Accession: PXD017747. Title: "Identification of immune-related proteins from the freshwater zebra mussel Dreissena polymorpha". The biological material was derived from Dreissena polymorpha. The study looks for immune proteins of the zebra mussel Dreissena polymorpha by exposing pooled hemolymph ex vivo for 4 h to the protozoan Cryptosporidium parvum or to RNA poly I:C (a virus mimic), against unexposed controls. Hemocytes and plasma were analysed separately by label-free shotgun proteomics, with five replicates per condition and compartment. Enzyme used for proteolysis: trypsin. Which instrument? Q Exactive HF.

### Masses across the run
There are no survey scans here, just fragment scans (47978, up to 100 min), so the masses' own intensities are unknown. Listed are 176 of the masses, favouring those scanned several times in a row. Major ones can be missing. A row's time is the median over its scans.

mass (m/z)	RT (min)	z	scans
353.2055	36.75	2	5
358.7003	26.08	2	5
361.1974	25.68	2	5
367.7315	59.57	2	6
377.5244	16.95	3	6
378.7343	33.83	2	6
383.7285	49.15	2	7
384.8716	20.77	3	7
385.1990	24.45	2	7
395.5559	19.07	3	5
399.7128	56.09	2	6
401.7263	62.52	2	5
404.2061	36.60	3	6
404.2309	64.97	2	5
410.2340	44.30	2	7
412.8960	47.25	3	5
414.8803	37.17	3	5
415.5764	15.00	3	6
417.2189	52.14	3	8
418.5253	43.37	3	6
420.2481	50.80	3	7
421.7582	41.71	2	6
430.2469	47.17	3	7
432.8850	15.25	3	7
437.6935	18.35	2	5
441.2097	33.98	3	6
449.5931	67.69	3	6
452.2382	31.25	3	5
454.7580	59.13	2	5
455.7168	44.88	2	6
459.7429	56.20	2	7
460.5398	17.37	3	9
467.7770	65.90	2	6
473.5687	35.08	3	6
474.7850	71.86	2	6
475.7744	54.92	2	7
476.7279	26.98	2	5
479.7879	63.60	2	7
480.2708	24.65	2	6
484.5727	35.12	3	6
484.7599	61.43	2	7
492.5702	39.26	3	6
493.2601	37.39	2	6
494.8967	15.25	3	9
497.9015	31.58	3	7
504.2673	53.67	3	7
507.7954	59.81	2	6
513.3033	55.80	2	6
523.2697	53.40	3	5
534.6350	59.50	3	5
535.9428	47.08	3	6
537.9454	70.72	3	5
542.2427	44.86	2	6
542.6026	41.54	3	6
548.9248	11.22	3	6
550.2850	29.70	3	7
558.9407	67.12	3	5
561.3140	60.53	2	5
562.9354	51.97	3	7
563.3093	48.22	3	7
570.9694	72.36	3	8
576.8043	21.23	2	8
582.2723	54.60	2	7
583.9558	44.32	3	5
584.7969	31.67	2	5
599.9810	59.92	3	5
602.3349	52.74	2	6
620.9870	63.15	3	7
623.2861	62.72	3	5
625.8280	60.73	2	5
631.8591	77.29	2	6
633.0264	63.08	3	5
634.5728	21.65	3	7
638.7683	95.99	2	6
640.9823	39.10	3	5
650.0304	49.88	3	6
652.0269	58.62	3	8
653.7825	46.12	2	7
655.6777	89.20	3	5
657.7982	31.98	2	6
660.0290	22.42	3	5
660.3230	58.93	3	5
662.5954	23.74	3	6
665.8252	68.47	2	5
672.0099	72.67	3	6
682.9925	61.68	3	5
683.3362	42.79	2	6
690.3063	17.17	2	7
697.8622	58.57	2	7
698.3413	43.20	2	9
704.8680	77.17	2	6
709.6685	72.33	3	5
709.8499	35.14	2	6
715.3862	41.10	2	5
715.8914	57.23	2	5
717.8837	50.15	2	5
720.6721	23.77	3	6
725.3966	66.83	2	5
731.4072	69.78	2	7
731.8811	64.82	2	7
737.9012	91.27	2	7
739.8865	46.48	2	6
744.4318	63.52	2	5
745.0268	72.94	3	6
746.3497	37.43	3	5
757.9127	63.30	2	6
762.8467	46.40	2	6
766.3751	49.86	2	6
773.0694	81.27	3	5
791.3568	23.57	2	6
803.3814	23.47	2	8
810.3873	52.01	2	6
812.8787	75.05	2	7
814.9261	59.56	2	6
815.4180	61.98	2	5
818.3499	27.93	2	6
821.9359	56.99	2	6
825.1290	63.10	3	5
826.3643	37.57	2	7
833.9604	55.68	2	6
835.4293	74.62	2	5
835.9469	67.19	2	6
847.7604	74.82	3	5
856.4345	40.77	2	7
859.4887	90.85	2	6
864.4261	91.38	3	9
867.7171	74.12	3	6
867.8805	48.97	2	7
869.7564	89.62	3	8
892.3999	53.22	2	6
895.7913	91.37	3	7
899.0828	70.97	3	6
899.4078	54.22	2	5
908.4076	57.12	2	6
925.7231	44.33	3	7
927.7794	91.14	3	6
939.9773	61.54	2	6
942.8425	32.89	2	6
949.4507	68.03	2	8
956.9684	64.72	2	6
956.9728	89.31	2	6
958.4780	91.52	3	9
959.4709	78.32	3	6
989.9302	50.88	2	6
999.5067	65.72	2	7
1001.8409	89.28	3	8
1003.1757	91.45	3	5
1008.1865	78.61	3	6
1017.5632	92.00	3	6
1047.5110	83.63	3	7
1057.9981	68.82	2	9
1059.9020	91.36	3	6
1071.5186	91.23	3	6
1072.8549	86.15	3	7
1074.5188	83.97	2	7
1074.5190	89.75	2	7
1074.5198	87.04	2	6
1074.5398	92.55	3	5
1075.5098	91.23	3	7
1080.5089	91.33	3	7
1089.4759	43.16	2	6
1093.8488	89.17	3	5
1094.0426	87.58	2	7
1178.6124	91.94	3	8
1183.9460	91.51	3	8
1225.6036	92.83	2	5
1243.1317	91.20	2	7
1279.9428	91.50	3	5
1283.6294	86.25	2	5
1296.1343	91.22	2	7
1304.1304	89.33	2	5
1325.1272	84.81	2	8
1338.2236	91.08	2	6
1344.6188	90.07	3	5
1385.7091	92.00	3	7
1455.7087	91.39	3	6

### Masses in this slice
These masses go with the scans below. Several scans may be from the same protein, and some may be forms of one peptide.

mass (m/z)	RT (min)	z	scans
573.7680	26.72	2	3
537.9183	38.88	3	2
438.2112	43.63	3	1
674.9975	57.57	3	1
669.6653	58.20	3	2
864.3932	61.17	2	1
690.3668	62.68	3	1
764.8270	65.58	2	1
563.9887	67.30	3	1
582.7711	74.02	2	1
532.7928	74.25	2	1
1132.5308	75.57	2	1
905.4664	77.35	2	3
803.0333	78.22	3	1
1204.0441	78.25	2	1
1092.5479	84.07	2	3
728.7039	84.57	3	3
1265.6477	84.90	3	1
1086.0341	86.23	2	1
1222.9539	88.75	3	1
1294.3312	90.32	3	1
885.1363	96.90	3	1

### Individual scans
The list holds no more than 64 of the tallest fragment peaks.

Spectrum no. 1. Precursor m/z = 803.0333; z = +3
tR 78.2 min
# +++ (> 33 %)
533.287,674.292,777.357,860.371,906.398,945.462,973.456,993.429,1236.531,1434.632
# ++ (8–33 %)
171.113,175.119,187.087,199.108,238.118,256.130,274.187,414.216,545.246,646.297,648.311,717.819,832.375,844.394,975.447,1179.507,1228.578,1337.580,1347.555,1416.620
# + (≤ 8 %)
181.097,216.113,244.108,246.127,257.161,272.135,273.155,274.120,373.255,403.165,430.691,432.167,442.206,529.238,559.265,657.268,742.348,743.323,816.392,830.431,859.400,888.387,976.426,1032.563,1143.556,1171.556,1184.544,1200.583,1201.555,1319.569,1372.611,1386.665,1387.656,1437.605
Peak labels:
973.456 → b(7)
993.429 → y(8)
860.371 → b(6)
674.292 → b(5)
945.462 → a(7)
1434.632 → y(12)
533.287 → y(4)
1236.531 → y(10)
906.398 → y(7)
777.357 → y(6)
175.119 → y(1)
648.311 → y(5)
1337.580 → y(11)
1179.507 → y(9)
832.375 → a(6)
171.113 → int PT-CO
274.187 → y(2)
238.118 → int PTG-H2O
199.108 → int PT
1228.578 → b(10)
1416.620 → y(12)-H2O
256.130 → int PTG
717.819 → y(12)^2+
646.297 → a(5)
545.246 → b(4)
181.097 → int PT-H2O
442.206 → int PTGW
244.108 → int GW
373.255 → y(3)
430.691 → b(6)^2+
1171.556 → b(9)
888.387 → y(7)-H2O
246.127 → int C[+57.0215]L-CO
1319.569 → y(11)-H2O
559.265 → int RC[+57.0215]LE
529.238 → int PTGWS
274.120 → int C[+57.0215]L
1143.556 → a(9)
1200.583 → a(10)
742.348 → b(12)-H2O^2+
657.268 → b(5)-NH3
257.161 → y(2)-NH3
216.113 → int GW-CO
432.167 → b(3)
403.165 → int C[+57.0215]LE
272.135 → b(2)
Putative peptide: DRC[+57.0215]LEWLPTGWSEEDC[+57.0215]VVR [99%]
Protein: C-type lectin domain-containing protein (DPMN_120868, A0A9D4GPR0)

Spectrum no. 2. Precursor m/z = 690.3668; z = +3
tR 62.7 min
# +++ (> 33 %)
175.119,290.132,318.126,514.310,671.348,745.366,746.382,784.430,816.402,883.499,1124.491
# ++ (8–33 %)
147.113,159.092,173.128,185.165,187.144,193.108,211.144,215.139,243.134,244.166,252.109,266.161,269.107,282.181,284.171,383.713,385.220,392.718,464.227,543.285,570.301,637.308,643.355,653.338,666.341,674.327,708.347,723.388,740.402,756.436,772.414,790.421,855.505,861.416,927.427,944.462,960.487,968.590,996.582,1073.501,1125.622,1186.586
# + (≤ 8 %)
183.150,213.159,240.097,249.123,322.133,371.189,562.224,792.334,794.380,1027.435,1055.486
Peak labels:
883.499 → b(8)
784.430 → b(7)
816.402 → y(8)
745.366 → y(7)
671.348 → b(6)
996.582 → b(9)
543.285 → y(5)
187.144 → int TI-CO
284.171 → y(2)
855.505 → a(8)
927.427 → y(9)-NH3
215.139 → int TI
674.327 → y(6)
1073.501 → y(10)
1125.622 → b(10)
756.436 → a(7)
653.338 → b(6)-H2O
383.713 → b(7)-H2O^2+
392.718 → b(7)^2+
385.220 → y(3)
944.462 → y(9)
147.113 → y(1)
1186.586 → y(11)
185.165 → int IV-CO
643.355 → a(6)
570.301 → b(5)
266.161 → y(2)-H2O
243.134 → int IE
968.590 → a(9)
213.159 → int IV
1055.486 → y(10)-H2O
371.189 → int LEQ
Putative peptide: GRNIETIVLEQAAMSATHK [99%]
Protein: Actin-modulator (DPMN_004108, A0A9D4RVD9)

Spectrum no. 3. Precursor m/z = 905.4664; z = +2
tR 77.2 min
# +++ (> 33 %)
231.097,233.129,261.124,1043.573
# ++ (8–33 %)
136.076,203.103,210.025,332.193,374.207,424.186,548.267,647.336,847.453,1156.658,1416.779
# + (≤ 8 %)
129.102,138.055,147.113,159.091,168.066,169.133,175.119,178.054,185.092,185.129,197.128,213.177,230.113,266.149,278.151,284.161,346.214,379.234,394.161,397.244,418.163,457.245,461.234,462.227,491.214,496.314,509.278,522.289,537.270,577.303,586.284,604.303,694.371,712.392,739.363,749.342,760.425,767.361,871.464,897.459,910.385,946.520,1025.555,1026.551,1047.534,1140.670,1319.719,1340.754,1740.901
Peak labels:
1043.573 → y(10)
261.124 → int YP
231.097 → b(2)
233.129 → int YP-CO
136.076 → imm Y
548.267 → y(5)
203.103 → a(2)
374.207 → int PYL
1416.779 → y(13)
847.453 → y(8)
1156.658 → y(11)
647.336 → y(6)
424.186 → int YPY
332.193 → y(3)
397.244 → int LPVS
496.314 → int PVSIV
1319.719 → y(12)
129.102 → y(1)-H2O
537.270 → int YPYL
394.161 → b(3)
197.128 → int PV
169.133 → int PV-CO
760.425 → y(7)
522.289 → y(10)^2+
461.234 → y(4)
284.161 → int PVS
491.214 → b(4)
1026.551 → y(10)-NH3
1025.555 → y(10)-H2O
147.113 → y(1)
266.149 → int PVS-H2O
946.520 → y(9)
739.363 → a(6)
767.361 → b(6)
Putative peptide: TEYPYLPVSIVSEGQK [99%]
Protein: Actin-modulator (DPMN_004108, A0A9D4RVD9)

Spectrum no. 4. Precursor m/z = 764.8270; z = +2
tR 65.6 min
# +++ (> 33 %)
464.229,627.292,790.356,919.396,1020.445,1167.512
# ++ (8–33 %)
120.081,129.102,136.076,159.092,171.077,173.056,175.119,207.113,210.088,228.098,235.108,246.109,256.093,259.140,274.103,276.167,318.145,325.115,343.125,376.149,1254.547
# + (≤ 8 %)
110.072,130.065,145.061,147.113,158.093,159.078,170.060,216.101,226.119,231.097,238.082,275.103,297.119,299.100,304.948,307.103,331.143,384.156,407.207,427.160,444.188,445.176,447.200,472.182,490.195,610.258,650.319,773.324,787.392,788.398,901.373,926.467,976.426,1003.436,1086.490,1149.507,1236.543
Peak labels: none
Putative peptide: no peptide assigned
Seems to contain ions of: DGTSFTEYYGMTR [z=2] - b(2) 173.056, y(1) 175.119, b(3) 274.103, y(2) 276.167, y(3) 407.207, y(4) 464.229, y(5) 627.292, y(6) 790.356, y(7) 919.396, y(8) 1020.445, y(9) 1167.512, y(10) 1254.547

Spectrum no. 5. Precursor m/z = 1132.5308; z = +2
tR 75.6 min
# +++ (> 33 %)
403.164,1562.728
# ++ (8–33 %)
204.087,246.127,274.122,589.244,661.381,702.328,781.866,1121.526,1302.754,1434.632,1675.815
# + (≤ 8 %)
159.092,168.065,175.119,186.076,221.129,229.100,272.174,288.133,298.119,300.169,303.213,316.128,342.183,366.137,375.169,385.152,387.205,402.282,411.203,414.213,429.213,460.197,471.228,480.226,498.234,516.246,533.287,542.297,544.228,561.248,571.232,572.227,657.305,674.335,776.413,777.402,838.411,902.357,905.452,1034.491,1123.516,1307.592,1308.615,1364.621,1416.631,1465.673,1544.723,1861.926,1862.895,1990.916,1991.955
Peak labels:
1562.728 → y(13)
403.164 → b(3)
274.122 → b(2)
589.244 → b(4)
246.127 → a(2)
661.381 → y(5)
1675.815 → y(14)
702.328 → b(5)
781.866 → y(13)^2+
1121.526 → y(9)
561.248 → a(4)
1544.723 → y(13)-H2O
1364.621 → y(11)
429.213 → int LEW
159.092 → imm W
316.128 → int EW
1465.673 → y(12)
674.335 → a(5)
776.413 → y(6)
1034.491 → y(8)
905.452 → y(7)
298.119 → int EW-H2O
838.411 → y(14)^2+
272.174 → int WL-CO
385.152 → b(3)-H2O
411.203 → int LEW-H2O
571.232 → b(4)-H2O
288.133 → int EW-CO
300.169 → int WL
402.282 → y(3)
303.213 → y(2)
1123.516 → precursor-H2O^2+
1990.916 → y(16)
375.169 → a(3)
542.297 → int LEWL
Putative peptide: C[+57.0215]LEWLPTGWSEEDC[+57.0215]VVRK [99%]
Protein: C-type lectin domain-containing protein (DPMN_120868, A0A9D4GPR0)

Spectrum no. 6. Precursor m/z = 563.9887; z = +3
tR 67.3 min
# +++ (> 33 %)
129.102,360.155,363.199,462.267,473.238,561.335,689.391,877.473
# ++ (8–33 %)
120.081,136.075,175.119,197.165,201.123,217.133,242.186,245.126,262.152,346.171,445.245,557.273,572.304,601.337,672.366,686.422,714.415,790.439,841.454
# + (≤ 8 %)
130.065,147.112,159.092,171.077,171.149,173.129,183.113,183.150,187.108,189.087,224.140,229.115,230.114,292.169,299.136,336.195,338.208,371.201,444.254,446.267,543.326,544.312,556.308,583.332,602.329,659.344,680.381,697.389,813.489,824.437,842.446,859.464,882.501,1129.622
Peak labels:
462.267 → y(4)
561.335 → y(5)
360.155 → int PFD
473.238 → int IPFD
877.473 → y(8)
363.199 → y(3)
689.391 → y(6)
175.119 → y(1)
714.415 → b(6)
445.245 → y(4)-NH3
601.337 → b(5)
245.126 → y(2)-NH3
572.304 → int PFDIV
120.081 → imm F
672.366 → y(6)-NH3
790.439 → y(7)
686.422 → a(6)
262.152 → y(2)
242.186 → b(2)
201.123 → int VT
346.171 → y(3)-NH3
189.087 → int ST
697.389 → b(6)-NH3
336.195 → y(6)-H2O^2+
292.169 → b(5)-H2O^2+
230.114 → int TQ
183.113 → int VT-H2O
171.077 → int ST-H2O
1129.622 → b(10)
173.129 → int VT-CO
444.254 → y(4)-H2O
544.312 → y(5)-NH3
659.344 → int PFDIVS
882.501 → b(8)-H2O
859.464 → y(8)-H2O
543.326 → y(5)-H2O
813.489 → b(7)
556.308 → b(10)-H2O^2+
187.108 → int VS
Putative peptide: KIPFDIVSTQVVTSR [99%]
Protein: proteasome endopeptidase complex (DPMN_149697, A0A9D4J2N7)

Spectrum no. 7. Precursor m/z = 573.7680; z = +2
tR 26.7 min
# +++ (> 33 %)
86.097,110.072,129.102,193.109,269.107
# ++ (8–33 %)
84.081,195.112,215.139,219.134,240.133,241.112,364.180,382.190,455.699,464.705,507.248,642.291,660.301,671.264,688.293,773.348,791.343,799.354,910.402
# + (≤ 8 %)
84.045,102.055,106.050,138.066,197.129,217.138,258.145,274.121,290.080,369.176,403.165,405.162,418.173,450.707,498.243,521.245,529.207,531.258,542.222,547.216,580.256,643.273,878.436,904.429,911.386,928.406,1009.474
Peak labels:
110.072 → imm H
269.107 → b(2)
86.097 → imm L/I
464.705 → b(7)^2+
671.264 → b(5)
455.699 → b(7)-H2O^2+
84.081 → imm K-NH3
364.180 → b(3)-H2O
241.112 → a(2)
382.190 → b(3)
240.133 → int EK-H2O
799.354 → b(6)
219.134 → y(2)
542.222 → b(4)
403.165 → int LC[+57.0215]E
643.273 → a(5)
102.055 → imm E
290.080 → int C[+57.0215]E
547.216 → int C[+57.0215]EKE
418.173 → int C[+57.0215]EK
106.050 → y(1)
258.145 → int EK
928.406 → b(7)
274.121 → int LC[+57.0215]
878.436 → y(7)
521.245 → b(8)^2+
405.162 → int MLC[+57.0215]
1009.474 → y(8)
531.258 → int LC[+57.0215]EK
84.045 → imm E-H2O
Putative peptide: HMLC[+57.0215]EKEIS [99%]
Protein: C-type lectin domain-containing protein (DPMN_120868, A0A9D4GPR0)

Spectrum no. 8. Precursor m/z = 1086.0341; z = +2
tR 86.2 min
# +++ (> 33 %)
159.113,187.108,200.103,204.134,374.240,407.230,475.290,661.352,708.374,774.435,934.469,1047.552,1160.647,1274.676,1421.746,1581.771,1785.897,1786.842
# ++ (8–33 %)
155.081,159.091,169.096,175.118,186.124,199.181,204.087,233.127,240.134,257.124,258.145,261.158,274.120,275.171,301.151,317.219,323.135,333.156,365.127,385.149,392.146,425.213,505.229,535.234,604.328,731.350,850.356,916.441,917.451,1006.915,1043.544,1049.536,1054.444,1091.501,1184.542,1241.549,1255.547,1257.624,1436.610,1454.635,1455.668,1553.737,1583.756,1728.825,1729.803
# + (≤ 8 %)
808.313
Peak labels:
1047.552 → y(10)
661.352 → y(7)
934.469 → y(9)
187.108 → b(2)
475.290 → y(5)
159.113 → a(2)
204.134 → y(2)
374.240 → y(4)
1274.676 → y(12)
1581.771 → y(14)
200.103 → int AQ
774.435 → y(8)
1421.746 → y(13)
1160.647 → y(11)
258.145 → b(3)
240.134 → b(3)-H2O
257.124 → int AQG
169.096 → b(2)-H2O
274.120 → int LC[+57.0215]
604.328 → y(6)
535.234 → int C[+57.0215]FNI
317.219 → y(3)
333.156 → int QGF
365.127 → int GFC[+57.0215]
186.124 → y(2)-H2O
425.213 → b(5)-H2O
Putative peptide: SVAQGFC[+57.0215]FNILC[+57.0215]LGETGIGK [99%]
Protein: Septin (DPMN_159526, A0A9D4IMX2)

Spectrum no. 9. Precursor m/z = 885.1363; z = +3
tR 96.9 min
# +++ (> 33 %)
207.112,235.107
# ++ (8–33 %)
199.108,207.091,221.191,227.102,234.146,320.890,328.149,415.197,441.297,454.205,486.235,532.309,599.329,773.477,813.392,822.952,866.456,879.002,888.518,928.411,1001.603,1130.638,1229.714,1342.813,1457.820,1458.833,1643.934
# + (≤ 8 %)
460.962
Peak labels: none
Putative peptide: not identified

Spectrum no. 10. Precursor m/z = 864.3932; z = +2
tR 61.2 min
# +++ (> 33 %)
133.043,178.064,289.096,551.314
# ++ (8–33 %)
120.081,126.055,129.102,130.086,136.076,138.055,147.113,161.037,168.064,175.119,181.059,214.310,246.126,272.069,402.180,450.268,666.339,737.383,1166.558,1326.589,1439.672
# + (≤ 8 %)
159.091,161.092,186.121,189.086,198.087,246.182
Peak labels:
289.096 → b(2)
133.043 → a(1)
551.314 → y(5)
129.102 → y(1)-H2O
402.180 → b(3)
450.268 → y(4)
120.081 → imm F
1439.672 → y(13)
737.383 → y(7)
666.339 → y(6)
147.113 → y(1)
1326.589 → y(12)
130.086 → y(1)-NH3
1166.558 → y(11)
272.069 → b(2)-NH3
246.182 → y(2)
Putative peptide: C[+57.0215]QLC[+57.0215]DNSLADTGFVK [99%]
Protein: LIM zinc-binding domain-containing protein (DPMN_151155, A0A9D4J712)

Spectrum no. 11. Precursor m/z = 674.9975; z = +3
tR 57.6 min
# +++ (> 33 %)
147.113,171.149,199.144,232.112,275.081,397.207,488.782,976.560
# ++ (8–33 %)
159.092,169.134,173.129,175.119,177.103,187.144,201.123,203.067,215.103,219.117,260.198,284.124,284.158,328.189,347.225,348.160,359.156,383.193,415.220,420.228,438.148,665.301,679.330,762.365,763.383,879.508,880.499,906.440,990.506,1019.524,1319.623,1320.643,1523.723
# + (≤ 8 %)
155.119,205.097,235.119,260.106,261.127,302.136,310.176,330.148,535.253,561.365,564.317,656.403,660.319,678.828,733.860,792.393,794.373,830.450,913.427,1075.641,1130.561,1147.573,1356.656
Peak labels:
171.149 → a(2)
147.113 → y(1)
199.144 → b(2)
762.365 → y(13)^2+
159.092 → imm W
284.124 → int VDS-H2O
1319.623 → y(11)
420.228 → y(3)
906.440 → y(7)
1019.524 → y(8)
383.193 → b(4)-H2O
359.156 → int DSVG
1523.723 → y(13)
1147.573 → y(9)
1130.561 → y(9)-NH3
660.319 → y(11)^2+
792.393 → y(6)
535.253 → y(4)
302.136 → int VDS
733.860 → y(12)^2+
Putative peptide: VVDSVGFGDQINKEDSWK [99%]
Protein: Septin (DPMN_159526, A0A9D4IMX2)

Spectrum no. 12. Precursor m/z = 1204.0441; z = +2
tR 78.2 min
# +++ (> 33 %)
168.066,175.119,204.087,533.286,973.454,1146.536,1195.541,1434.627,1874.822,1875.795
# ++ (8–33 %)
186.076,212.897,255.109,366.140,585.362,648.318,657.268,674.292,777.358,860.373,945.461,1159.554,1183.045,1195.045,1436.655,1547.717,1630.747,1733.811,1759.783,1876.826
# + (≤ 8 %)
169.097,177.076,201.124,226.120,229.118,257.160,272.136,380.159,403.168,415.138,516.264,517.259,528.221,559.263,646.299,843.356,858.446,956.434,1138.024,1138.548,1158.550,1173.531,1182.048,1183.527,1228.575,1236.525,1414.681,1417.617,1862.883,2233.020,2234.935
The same neutral mass as scan 1, at another charge and at about the same time. The peaks in common include scan 1's b(7), b(10), y(1), y(4), y(5), y(6), y(10) and y(12).
Peak labels:
533.286 → y(4)
1146.536 → y(18)^2+
1434.627 → y(12)
1195.541 → precursor-NH3^2+
175.119 → y(1)
1874.822 → b(15)
973.454 → b(7)
674.292 → b(5)
1733.811 → y(14)
657.268 → b(5)-NH3
648.318 → y(5)
1759.783 → b(14)
1547.717 → y(13)
860.373 → b(6)
777.358 → y(6)
255.109 → b(2)-NH3
945.461 → a(7)
1195.045 → precursor-H2O^2+
1630.747 → b(13)
415.138 → b(3)-NH3
956.434 → b(7)-NH3
272.136 → b(2)
1417.617 → y(12)-NH3
1236.525 → y(10)
1138.024 → y(18)-NH3^2+
1414.681 → b(11)
646.299 → a(5)
528.221 → b(4)-NH3
1228.575 → b(10)
843.356 → b(6)-NH3
257.160 → y(2)-NH3
403.168 → int C[+57.0215]LE
516.264 → y(4)-NH3
559.263 → int RC[+57.0215]LE
Putative peptide: DRC[+57.0215]LEWLPTGWSEEDC[+57.0215]VVR [99%]
Protein: C-type lectin domain-containing protein (DPMN_120868, A0A9D4GPR0)

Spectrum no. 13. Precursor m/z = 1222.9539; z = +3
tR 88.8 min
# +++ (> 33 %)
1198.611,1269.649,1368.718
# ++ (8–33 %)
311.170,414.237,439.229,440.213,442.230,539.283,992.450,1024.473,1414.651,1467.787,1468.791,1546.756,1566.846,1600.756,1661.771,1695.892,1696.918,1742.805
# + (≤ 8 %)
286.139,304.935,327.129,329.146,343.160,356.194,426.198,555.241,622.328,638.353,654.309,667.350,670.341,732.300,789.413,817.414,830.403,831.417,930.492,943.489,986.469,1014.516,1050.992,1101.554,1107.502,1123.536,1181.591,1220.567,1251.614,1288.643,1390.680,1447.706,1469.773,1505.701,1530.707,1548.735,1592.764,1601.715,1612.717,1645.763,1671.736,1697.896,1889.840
Peak labels:
1198.611 → y(10)
1269.649 → y(11)
1368.718 → y(12)
1468.791 → y(13) 13C
1467.787 → y(13)
1661.771 → b(15)
439.229 → y(3)
440.213 → int PNVE
311.170 → int PNV
414.237 → a(5)
1546.756 → b(14)
539.283 → int PNVEV
1695.892 → y(15)
1566.846 → y(14)
442.230 → b(5)
830.403 → y(6)
343.160 → int NVE
817.414 → b(8)
986.469 → b(18)^2+
789.413 → a(8)
555.241 → int YLDY
426.198 → int VDPN
1014.516 → y(8)
943.489 → y(7)
329.146 → b(4)
670.341 → b(7)
327.129 → int DPN
1101.554 → y(9)
930.492 → b(9)
1050.992 → b(19)^2+
638.353 → int PNVEVV
1181.591 → y(10)-NH3
1447.706 → b(13)
286.139 → int DGI
Putative peptide: GVDGIIDFINKDC[+57.0215]VDPNVEVVVAPSAIYLDYTR [99%]
Protein: Triosephosphate isomerase (DPMN_130330, A0A9D4H4Y6)

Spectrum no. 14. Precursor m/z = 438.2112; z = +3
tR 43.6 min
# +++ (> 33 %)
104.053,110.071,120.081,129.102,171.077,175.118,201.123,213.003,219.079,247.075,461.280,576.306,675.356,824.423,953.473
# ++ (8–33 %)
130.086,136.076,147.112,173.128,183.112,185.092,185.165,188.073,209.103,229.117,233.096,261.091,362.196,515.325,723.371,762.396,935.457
Peak labels:
120.081 → imm F
175.118 → y(1)
461.280 → y(4)
576.306 → y(5)
219.079 → int DM-CO
824.423 → y(7)
953.473 → y(8)
201.123 → a(2)
104.053 → imm M
247.075 → int DM
723.371 → y(6)
233.096 → int ME-CO
229.117 → b(2)
261.091 → int ME
362.196 → y(6)^2+
935.457 → y(8)-H2O
Putative peptide: IDMETFDGTKR [99%]
Protein: Fibrinogen C-terminal domain-containing protein (DPMN_145216, A0A9D4F4P2)

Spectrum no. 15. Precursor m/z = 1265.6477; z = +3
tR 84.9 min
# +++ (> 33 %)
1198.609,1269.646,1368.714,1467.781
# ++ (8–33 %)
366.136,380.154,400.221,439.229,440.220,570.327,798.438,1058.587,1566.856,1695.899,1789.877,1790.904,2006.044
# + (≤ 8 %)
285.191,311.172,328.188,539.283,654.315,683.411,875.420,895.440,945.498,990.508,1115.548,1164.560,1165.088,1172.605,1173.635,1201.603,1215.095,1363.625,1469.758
Relative to scan 13, this peptide measures about 128.08 Da heavier. The peaks in common include scan 13's y(3), y(10), y(11), y(12), y(13), y(14) and y(15). Moved by the same mass: scan 13's b(7) to 798.438 (b(8) here), b(8) to 945.498 (b(9) here), b(9) to 1058.587 (b(10) here), b(15) to 1789.877 (b(16) here).
Peak labels:
1198.609 → y(10)
1269.646 → y(11)
1368.714 → y(12)
1467.781 → y(13)
439.229 → y(3)
1566.856 → y(14)
1695.899 → y(15)
2006.044 → y(18)
1789.877 → b(16)
400.221 → b(4)
798.438 → b(8)
1058.587 → b(10)
440.220 → b(5)-NH3
570.327 → b(6)
945.498 → b(9)
539.283 → int PNVEV
895.440 → b(16)^2+
683.411 → b(7)
1164.560 → b(21)^2+
311.172 → int PNV
285.191 → b(3)
328.188 → int VEV
Putative peptide: KGVDGIIDFINKDC[+57.0215]VDPNVEVVVAPSAIYLDYTR [90%]
Protein: Triosephosphate isomerase (DPMN_130330, A0A9D4H4Y6)

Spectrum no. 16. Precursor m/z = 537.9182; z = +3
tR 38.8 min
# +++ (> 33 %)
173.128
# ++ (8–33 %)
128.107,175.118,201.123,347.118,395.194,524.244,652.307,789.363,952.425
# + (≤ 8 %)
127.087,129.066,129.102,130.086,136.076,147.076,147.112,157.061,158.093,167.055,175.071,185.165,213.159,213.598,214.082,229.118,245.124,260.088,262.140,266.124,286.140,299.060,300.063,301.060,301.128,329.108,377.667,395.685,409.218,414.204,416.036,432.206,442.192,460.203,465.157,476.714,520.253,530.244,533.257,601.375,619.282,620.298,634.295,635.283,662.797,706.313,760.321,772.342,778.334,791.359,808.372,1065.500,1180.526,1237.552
Peak labels: none
Putative peptide: no peptide assigned

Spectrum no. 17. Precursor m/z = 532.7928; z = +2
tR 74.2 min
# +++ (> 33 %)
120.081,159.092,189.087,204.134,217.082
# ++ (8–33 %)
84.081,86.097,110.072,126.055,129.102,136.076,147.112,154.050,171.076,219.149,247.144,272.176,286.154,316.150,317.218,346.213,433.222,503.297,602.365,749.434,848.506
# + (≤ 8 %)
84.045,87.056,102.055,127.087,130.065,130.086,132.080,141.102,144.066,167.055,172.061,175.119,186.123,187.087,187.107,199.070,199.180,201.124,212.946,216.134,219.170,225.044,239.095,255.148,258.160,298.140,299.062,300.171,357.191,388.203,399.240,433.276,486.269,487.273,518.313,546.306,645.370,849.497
Peak labels:
217.082 → b(2)
189.087 → a(2)
120.081 → imm F
159.092 → imm W
204.134 → y(2)
317.218 → y(3)
503.297 → y(4)
247.144 → int VF
86.097 → imm L/I
749.434 → y(6)
433.222 → int FVW
129.102 → y(1)-H2O
602.365 → y(5)
286.154 → int VW
219.149 → int VF-CO
316.150 → b(3)
272.176 → int WI-CO
346.213 → int VFV
848.506 → y(7)
84.081 → imm K-NH3
147.112 → y(1)
186.123 → y(2)-H2O
300.171 → int WI
130.086 → y(1)-NH3
258.160 → int VW-CO
546.306 → int FVWI
187.107 → y(2)-NH3
357.191 → int WIG
298.140 → b(3)-H2O
399.240 → int VWI
199.070 → b(2)-H2O
486.269 → y(4)-NH3
Putative peptide: TDVFVWIGK [45%]; else SEVFVWIGK [45%]

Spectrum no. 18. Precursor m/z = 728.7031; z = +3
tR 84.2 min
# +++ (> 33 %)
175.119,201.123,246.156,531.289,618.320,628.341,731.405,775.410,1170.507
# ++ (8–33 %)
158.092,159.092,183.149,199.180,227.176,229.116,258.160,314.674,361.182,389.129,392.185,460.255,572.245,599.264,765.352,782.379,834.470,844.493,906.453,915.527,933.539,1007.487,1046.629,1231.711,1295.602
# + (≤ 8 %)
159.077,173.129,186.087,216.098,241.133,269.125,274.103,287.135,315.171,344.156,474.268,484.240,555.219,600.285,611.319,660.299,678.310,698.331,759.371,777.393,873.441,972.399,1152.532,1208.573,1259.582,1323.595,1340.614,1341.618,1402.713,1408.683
Peak labels:
246.156 → y(2)
618.320 → y(6)
731.405 → y(7)
531.289 → y(5)
201.123 → int IS
175.119 → y(1)
1170.507 → b(11)
844.493 → y(8)
915.527 → y(9)
199.180 → int LL-CO
361.182 → y(3)
460.255 → y(4)
572.245 → b(5)
782.379 → b(7)
389.129 → int SADD
599.264 → int PISADD
765.352 → b(7)-NH3
258.160 → a(2)
159.092 → imm W
227.176 → int LL
158.092 → y(1)-NH3
555.219 → b(5)-NH3
1341.618 → b(13) 13C
344.156 → y(3)-NH3
1323.595 → b(13)-NH3
1340.614 → b(13)
159.077 → int SA
1402.713 → y(14)
484.240 → int PISAD
269.125 → int GNP
274.103 → int SAD
173.129 → int IS-CO
Putative peptide: WVDGNPISADDVALLSAVDAR [99%]
Protein: C-type lectin domain-containing protein (DPMN_120868, A0A9D4GPR0)
Apparently also in the isolation window: DLYANTVLSGGSTMFPGIADR [z=3] - b(2) 229.116, b(3) 392.185, y(4) 474.268, y(6) 628.341, b(6) 678.310, y(7) 775.410, y(8) 906.453, y(12) 1208.573, y(13) 1295.602, y(14) 1408.683

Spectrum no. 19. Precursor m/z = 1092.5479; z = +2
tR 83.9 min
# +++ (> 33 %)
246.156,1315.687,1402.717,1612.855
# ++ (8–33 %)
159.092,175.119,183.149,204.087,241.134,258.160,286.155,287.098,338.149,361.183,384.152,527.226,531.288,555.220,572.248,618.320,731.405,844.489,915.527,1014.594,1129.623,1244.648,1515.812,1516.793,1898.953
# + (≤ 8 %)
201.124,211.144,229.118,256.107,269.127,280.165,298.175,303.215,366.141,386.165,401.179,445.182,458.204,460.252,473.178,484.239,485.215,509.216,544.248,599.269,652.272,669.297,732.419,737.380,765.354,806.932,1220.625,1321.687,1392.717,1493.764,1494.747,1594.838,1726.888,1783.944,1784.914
The same neutral mass as scan 18, at another charge and at about the same time. The peaks in common include scan 18's y(3), y(4), y(5), y(6), y(7), y(8), y(9) and y(14).
Peak labels:
1612.855 → y(16)
1402.717 → y(14)
246.156 → y(2)
1315.687 → y(13)
1244.648 → y(12)
258.160 → a(2)
915.527 → y(9)
618.320 → y(6)
1014.594 → y(10)
1129.623 → y(11)
731.405 → y(7)
159.092 → imm W
555.220 → b(5)-NH3
183.149 → int PI-CO
844.489 → y(8)
286.155 → b(2)
1515.812 → y(15)
384.152 → int DGNP
287.098 → int DGN
175.119 → y(1)
572.248 → b(5)
1898.953 → y(19)
531.288 → y(5)
361.183 → y(3)
211.144 → int PI
765.354 → b(7)-NH3
806.932 → y(16)^2+
599.269 → int PISADD
298.175 → int PIS
652.272 → b(6)-NH3
1594.838 → y(16)-H2O
386.165 → int VDGN
1726.888 → y(17)
484.239 → int PISAD
401.179 → b(3)
269.127 → int GNP
669.297 → b(6)
458.204 → b(4)
201.124 → int IS
544.248 → a(5)
460.252 → y(4)
280.165 → int PIS-H2O
Putative peptide: WVDGNPISADDVALLSAVDAR [99%]
Protein: C-type lectin domain-containing protein (DPMN_120868, A0A9D4GPR0)

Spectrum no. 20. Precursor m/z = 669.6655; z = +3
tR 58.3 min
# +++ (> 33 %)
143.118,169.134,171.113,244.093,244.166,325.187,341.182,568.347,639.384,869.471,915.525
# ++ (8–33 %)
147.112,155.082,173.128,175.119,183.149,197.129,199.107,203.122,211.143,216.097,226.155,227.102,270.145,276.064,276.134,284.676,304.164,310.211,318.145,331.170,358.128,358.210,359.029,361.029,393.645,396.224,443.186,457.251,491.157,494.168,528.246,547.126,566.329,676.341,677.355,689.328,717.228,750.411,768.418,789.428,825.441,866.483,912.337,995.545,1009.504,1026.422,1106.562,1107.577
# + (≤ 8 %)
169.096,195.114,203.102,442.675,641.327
Peak labels: none
Putative peptide: unknown

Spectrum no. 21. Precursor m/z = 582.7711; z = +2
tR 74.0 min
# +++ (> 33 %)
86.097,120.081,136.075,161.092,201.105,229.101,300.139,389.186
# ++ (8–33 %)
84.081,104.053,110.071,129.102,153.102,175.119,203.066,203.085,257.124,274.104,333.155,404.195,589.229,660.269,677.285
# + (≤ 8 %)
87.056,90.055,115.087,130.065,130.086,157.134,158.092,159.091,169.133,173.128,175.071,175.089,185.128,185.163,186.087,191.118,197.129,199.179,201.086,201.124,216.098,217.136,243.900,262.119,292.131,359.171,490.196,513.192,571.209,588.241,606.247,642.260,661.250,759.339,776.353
Peak labels:
389.186 → y(4)
161.092 → y(2)
300.139 → int PMA
120.081 → imm F
274.104 → b(3)
203.066 → b(2)
660.269 → b(7)-NH3
677.285 → b(7)
589.229 → b(6)-NH3
104.053 → imm M
257.124 → int NAA
404.195 → int AFNA
333.155 → int AFN
292.131 → y(3)
776.353 → b(8)
759.339 → b(8)-NH3
606.247 → b(6)
588.241 → b(6)-H2O
175.071 → a(2)
87.056 → imm N
90.055 → y(1)
Putative peptide: SDAFNAAVPMAA [99%]
Protein: Actin-modulator (DPMN_004108, A0A9D4RVD9)

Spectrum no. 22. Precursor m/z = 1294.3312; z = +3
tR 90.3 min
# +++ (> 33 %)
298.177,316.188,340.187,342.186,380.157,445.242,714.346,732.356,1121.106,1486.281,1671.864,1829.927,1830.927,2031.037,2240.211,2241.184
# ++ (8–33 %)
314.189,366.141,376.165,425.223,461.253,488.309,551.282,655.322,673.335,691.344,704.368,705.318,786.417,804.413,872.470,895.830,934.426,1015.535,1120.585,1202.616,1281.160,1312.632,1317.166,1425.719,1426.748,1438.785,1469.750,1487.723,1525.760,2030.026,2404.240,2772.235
Peak labels: none
Putative peptide: no confident match

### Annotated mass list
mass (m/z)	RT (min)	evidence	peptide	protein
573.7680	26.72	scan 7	HMLC[+57.0215]EKEIS	C-type lectin domain-containing protein (A0A9D4GPR0)
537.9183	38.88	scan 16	unknown	-
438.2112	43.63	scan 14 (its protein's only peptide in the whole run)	IDMETFDGTKR	Fibrinogen C-terminal domain-containing protein (A0A9D4F4P2) (rests on one peptide)
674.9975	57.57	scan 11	VVDSVGFGDQINKEDSWK	Septin (A0A9D4IMX2)
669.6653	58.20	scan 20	unknown	-
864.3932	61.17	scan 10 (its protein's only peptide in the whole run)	C[+57.0215]QLC[+57.0215]DNSLADTGFVK	LIM zinc-binding domain-containing protein (A0A9D4J712) (rests on one peptide)
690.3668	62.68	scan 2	GRNIETIVLEQAAMSATHK	Actin-modulator (A0A9D4RVD9)
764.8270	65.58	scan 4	unknown	-
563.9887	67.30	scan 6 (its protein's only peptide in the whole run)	KIPFDIVSTQVVTSR	proteasome endopeptidase complex (A0A9D4J2N7) (rests on one peptide)
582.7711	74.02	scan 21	SDAFNAAVPMAA	Actin-modulator (A0A9D4RVD9)
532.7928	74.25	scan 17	TDVFVWIGK (only a guess)	-
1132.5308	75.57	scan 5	C[+57.0215]LEWLPTGWSEEDC[+57.0215]VVRK	C-type lectin domain-containing protein (A0A9D4GPR0)
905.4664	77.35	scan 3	TEYPYLPVSIVSEGQK	Actin-modulator (A0A9D4RVD9)
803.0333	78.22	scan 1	DRC[+57.0215]LEWLPTGWSEEDC[+57.0215]VVR	C-type lectin domain-containing protein (A0A9D4GPR0)
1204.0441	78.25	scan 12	DRC[+57.0215]LEWLPTGWSEEDC[+57.0215]VVR	C-type lectin domain-containing protein (A0A9D4GPR0)
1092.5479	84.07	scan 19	WVDGNPISADDVALLSAVDAR	C-type lectin domain-containing protein (A0A9D4GPR0)
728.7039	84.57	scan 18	WVDGNPISADDVALLSAVDAR	C-type lectin domain-containing protein (A0A9D4GPR0)
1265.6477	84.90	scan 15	KGVDGIIDFINKDC[+57.0215]VDPNVEVVVAPSAIYLDYTR	Triosephosphate isomerase (A0A9D4H4Y6)
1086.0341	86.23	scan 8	SVAQGFC[+57.0215]FNILC[+57.0215]LGETGIGK	Septin (A0A9D4IMX2)
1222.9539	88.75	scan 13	GVDGIIDFINKDC[+57.0215]VDPNVEVVVAPSAIYLDYTR	Triosephosphate isomerase (A0A9D4H4Y6)
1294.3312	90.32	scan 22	unknown	-
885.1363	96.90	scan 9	unknown	-

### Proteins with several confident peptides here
- Scans 1, 5, 7, 12, 18 and 19: 4 peptides of C-type lectin domain-containing protein (DPMN_120868, A0A9D4GPR0). These scans cover residues 166-186 and 190-218 of its 218 residues.
- Scans 2, 3 and 21: 3 peptides of Actin-modulator (DPMN_004108, A0A9D4RVD9). These scans cover residues 283-301 and 392-419 of its 419 residues.
- Scans 8 and 11: 2 peptides of Septin (DPMN_159526, A0A9D4IMX2). These scans cover residues 58-77 and 121-138 of its 433 residues.
- Scans 13 and 15: 2 peptides of Triosephosphate isomerase (DPMN_130330, A0A9D4H4Y6). These scans cover residues 20-53 of its 251 residues.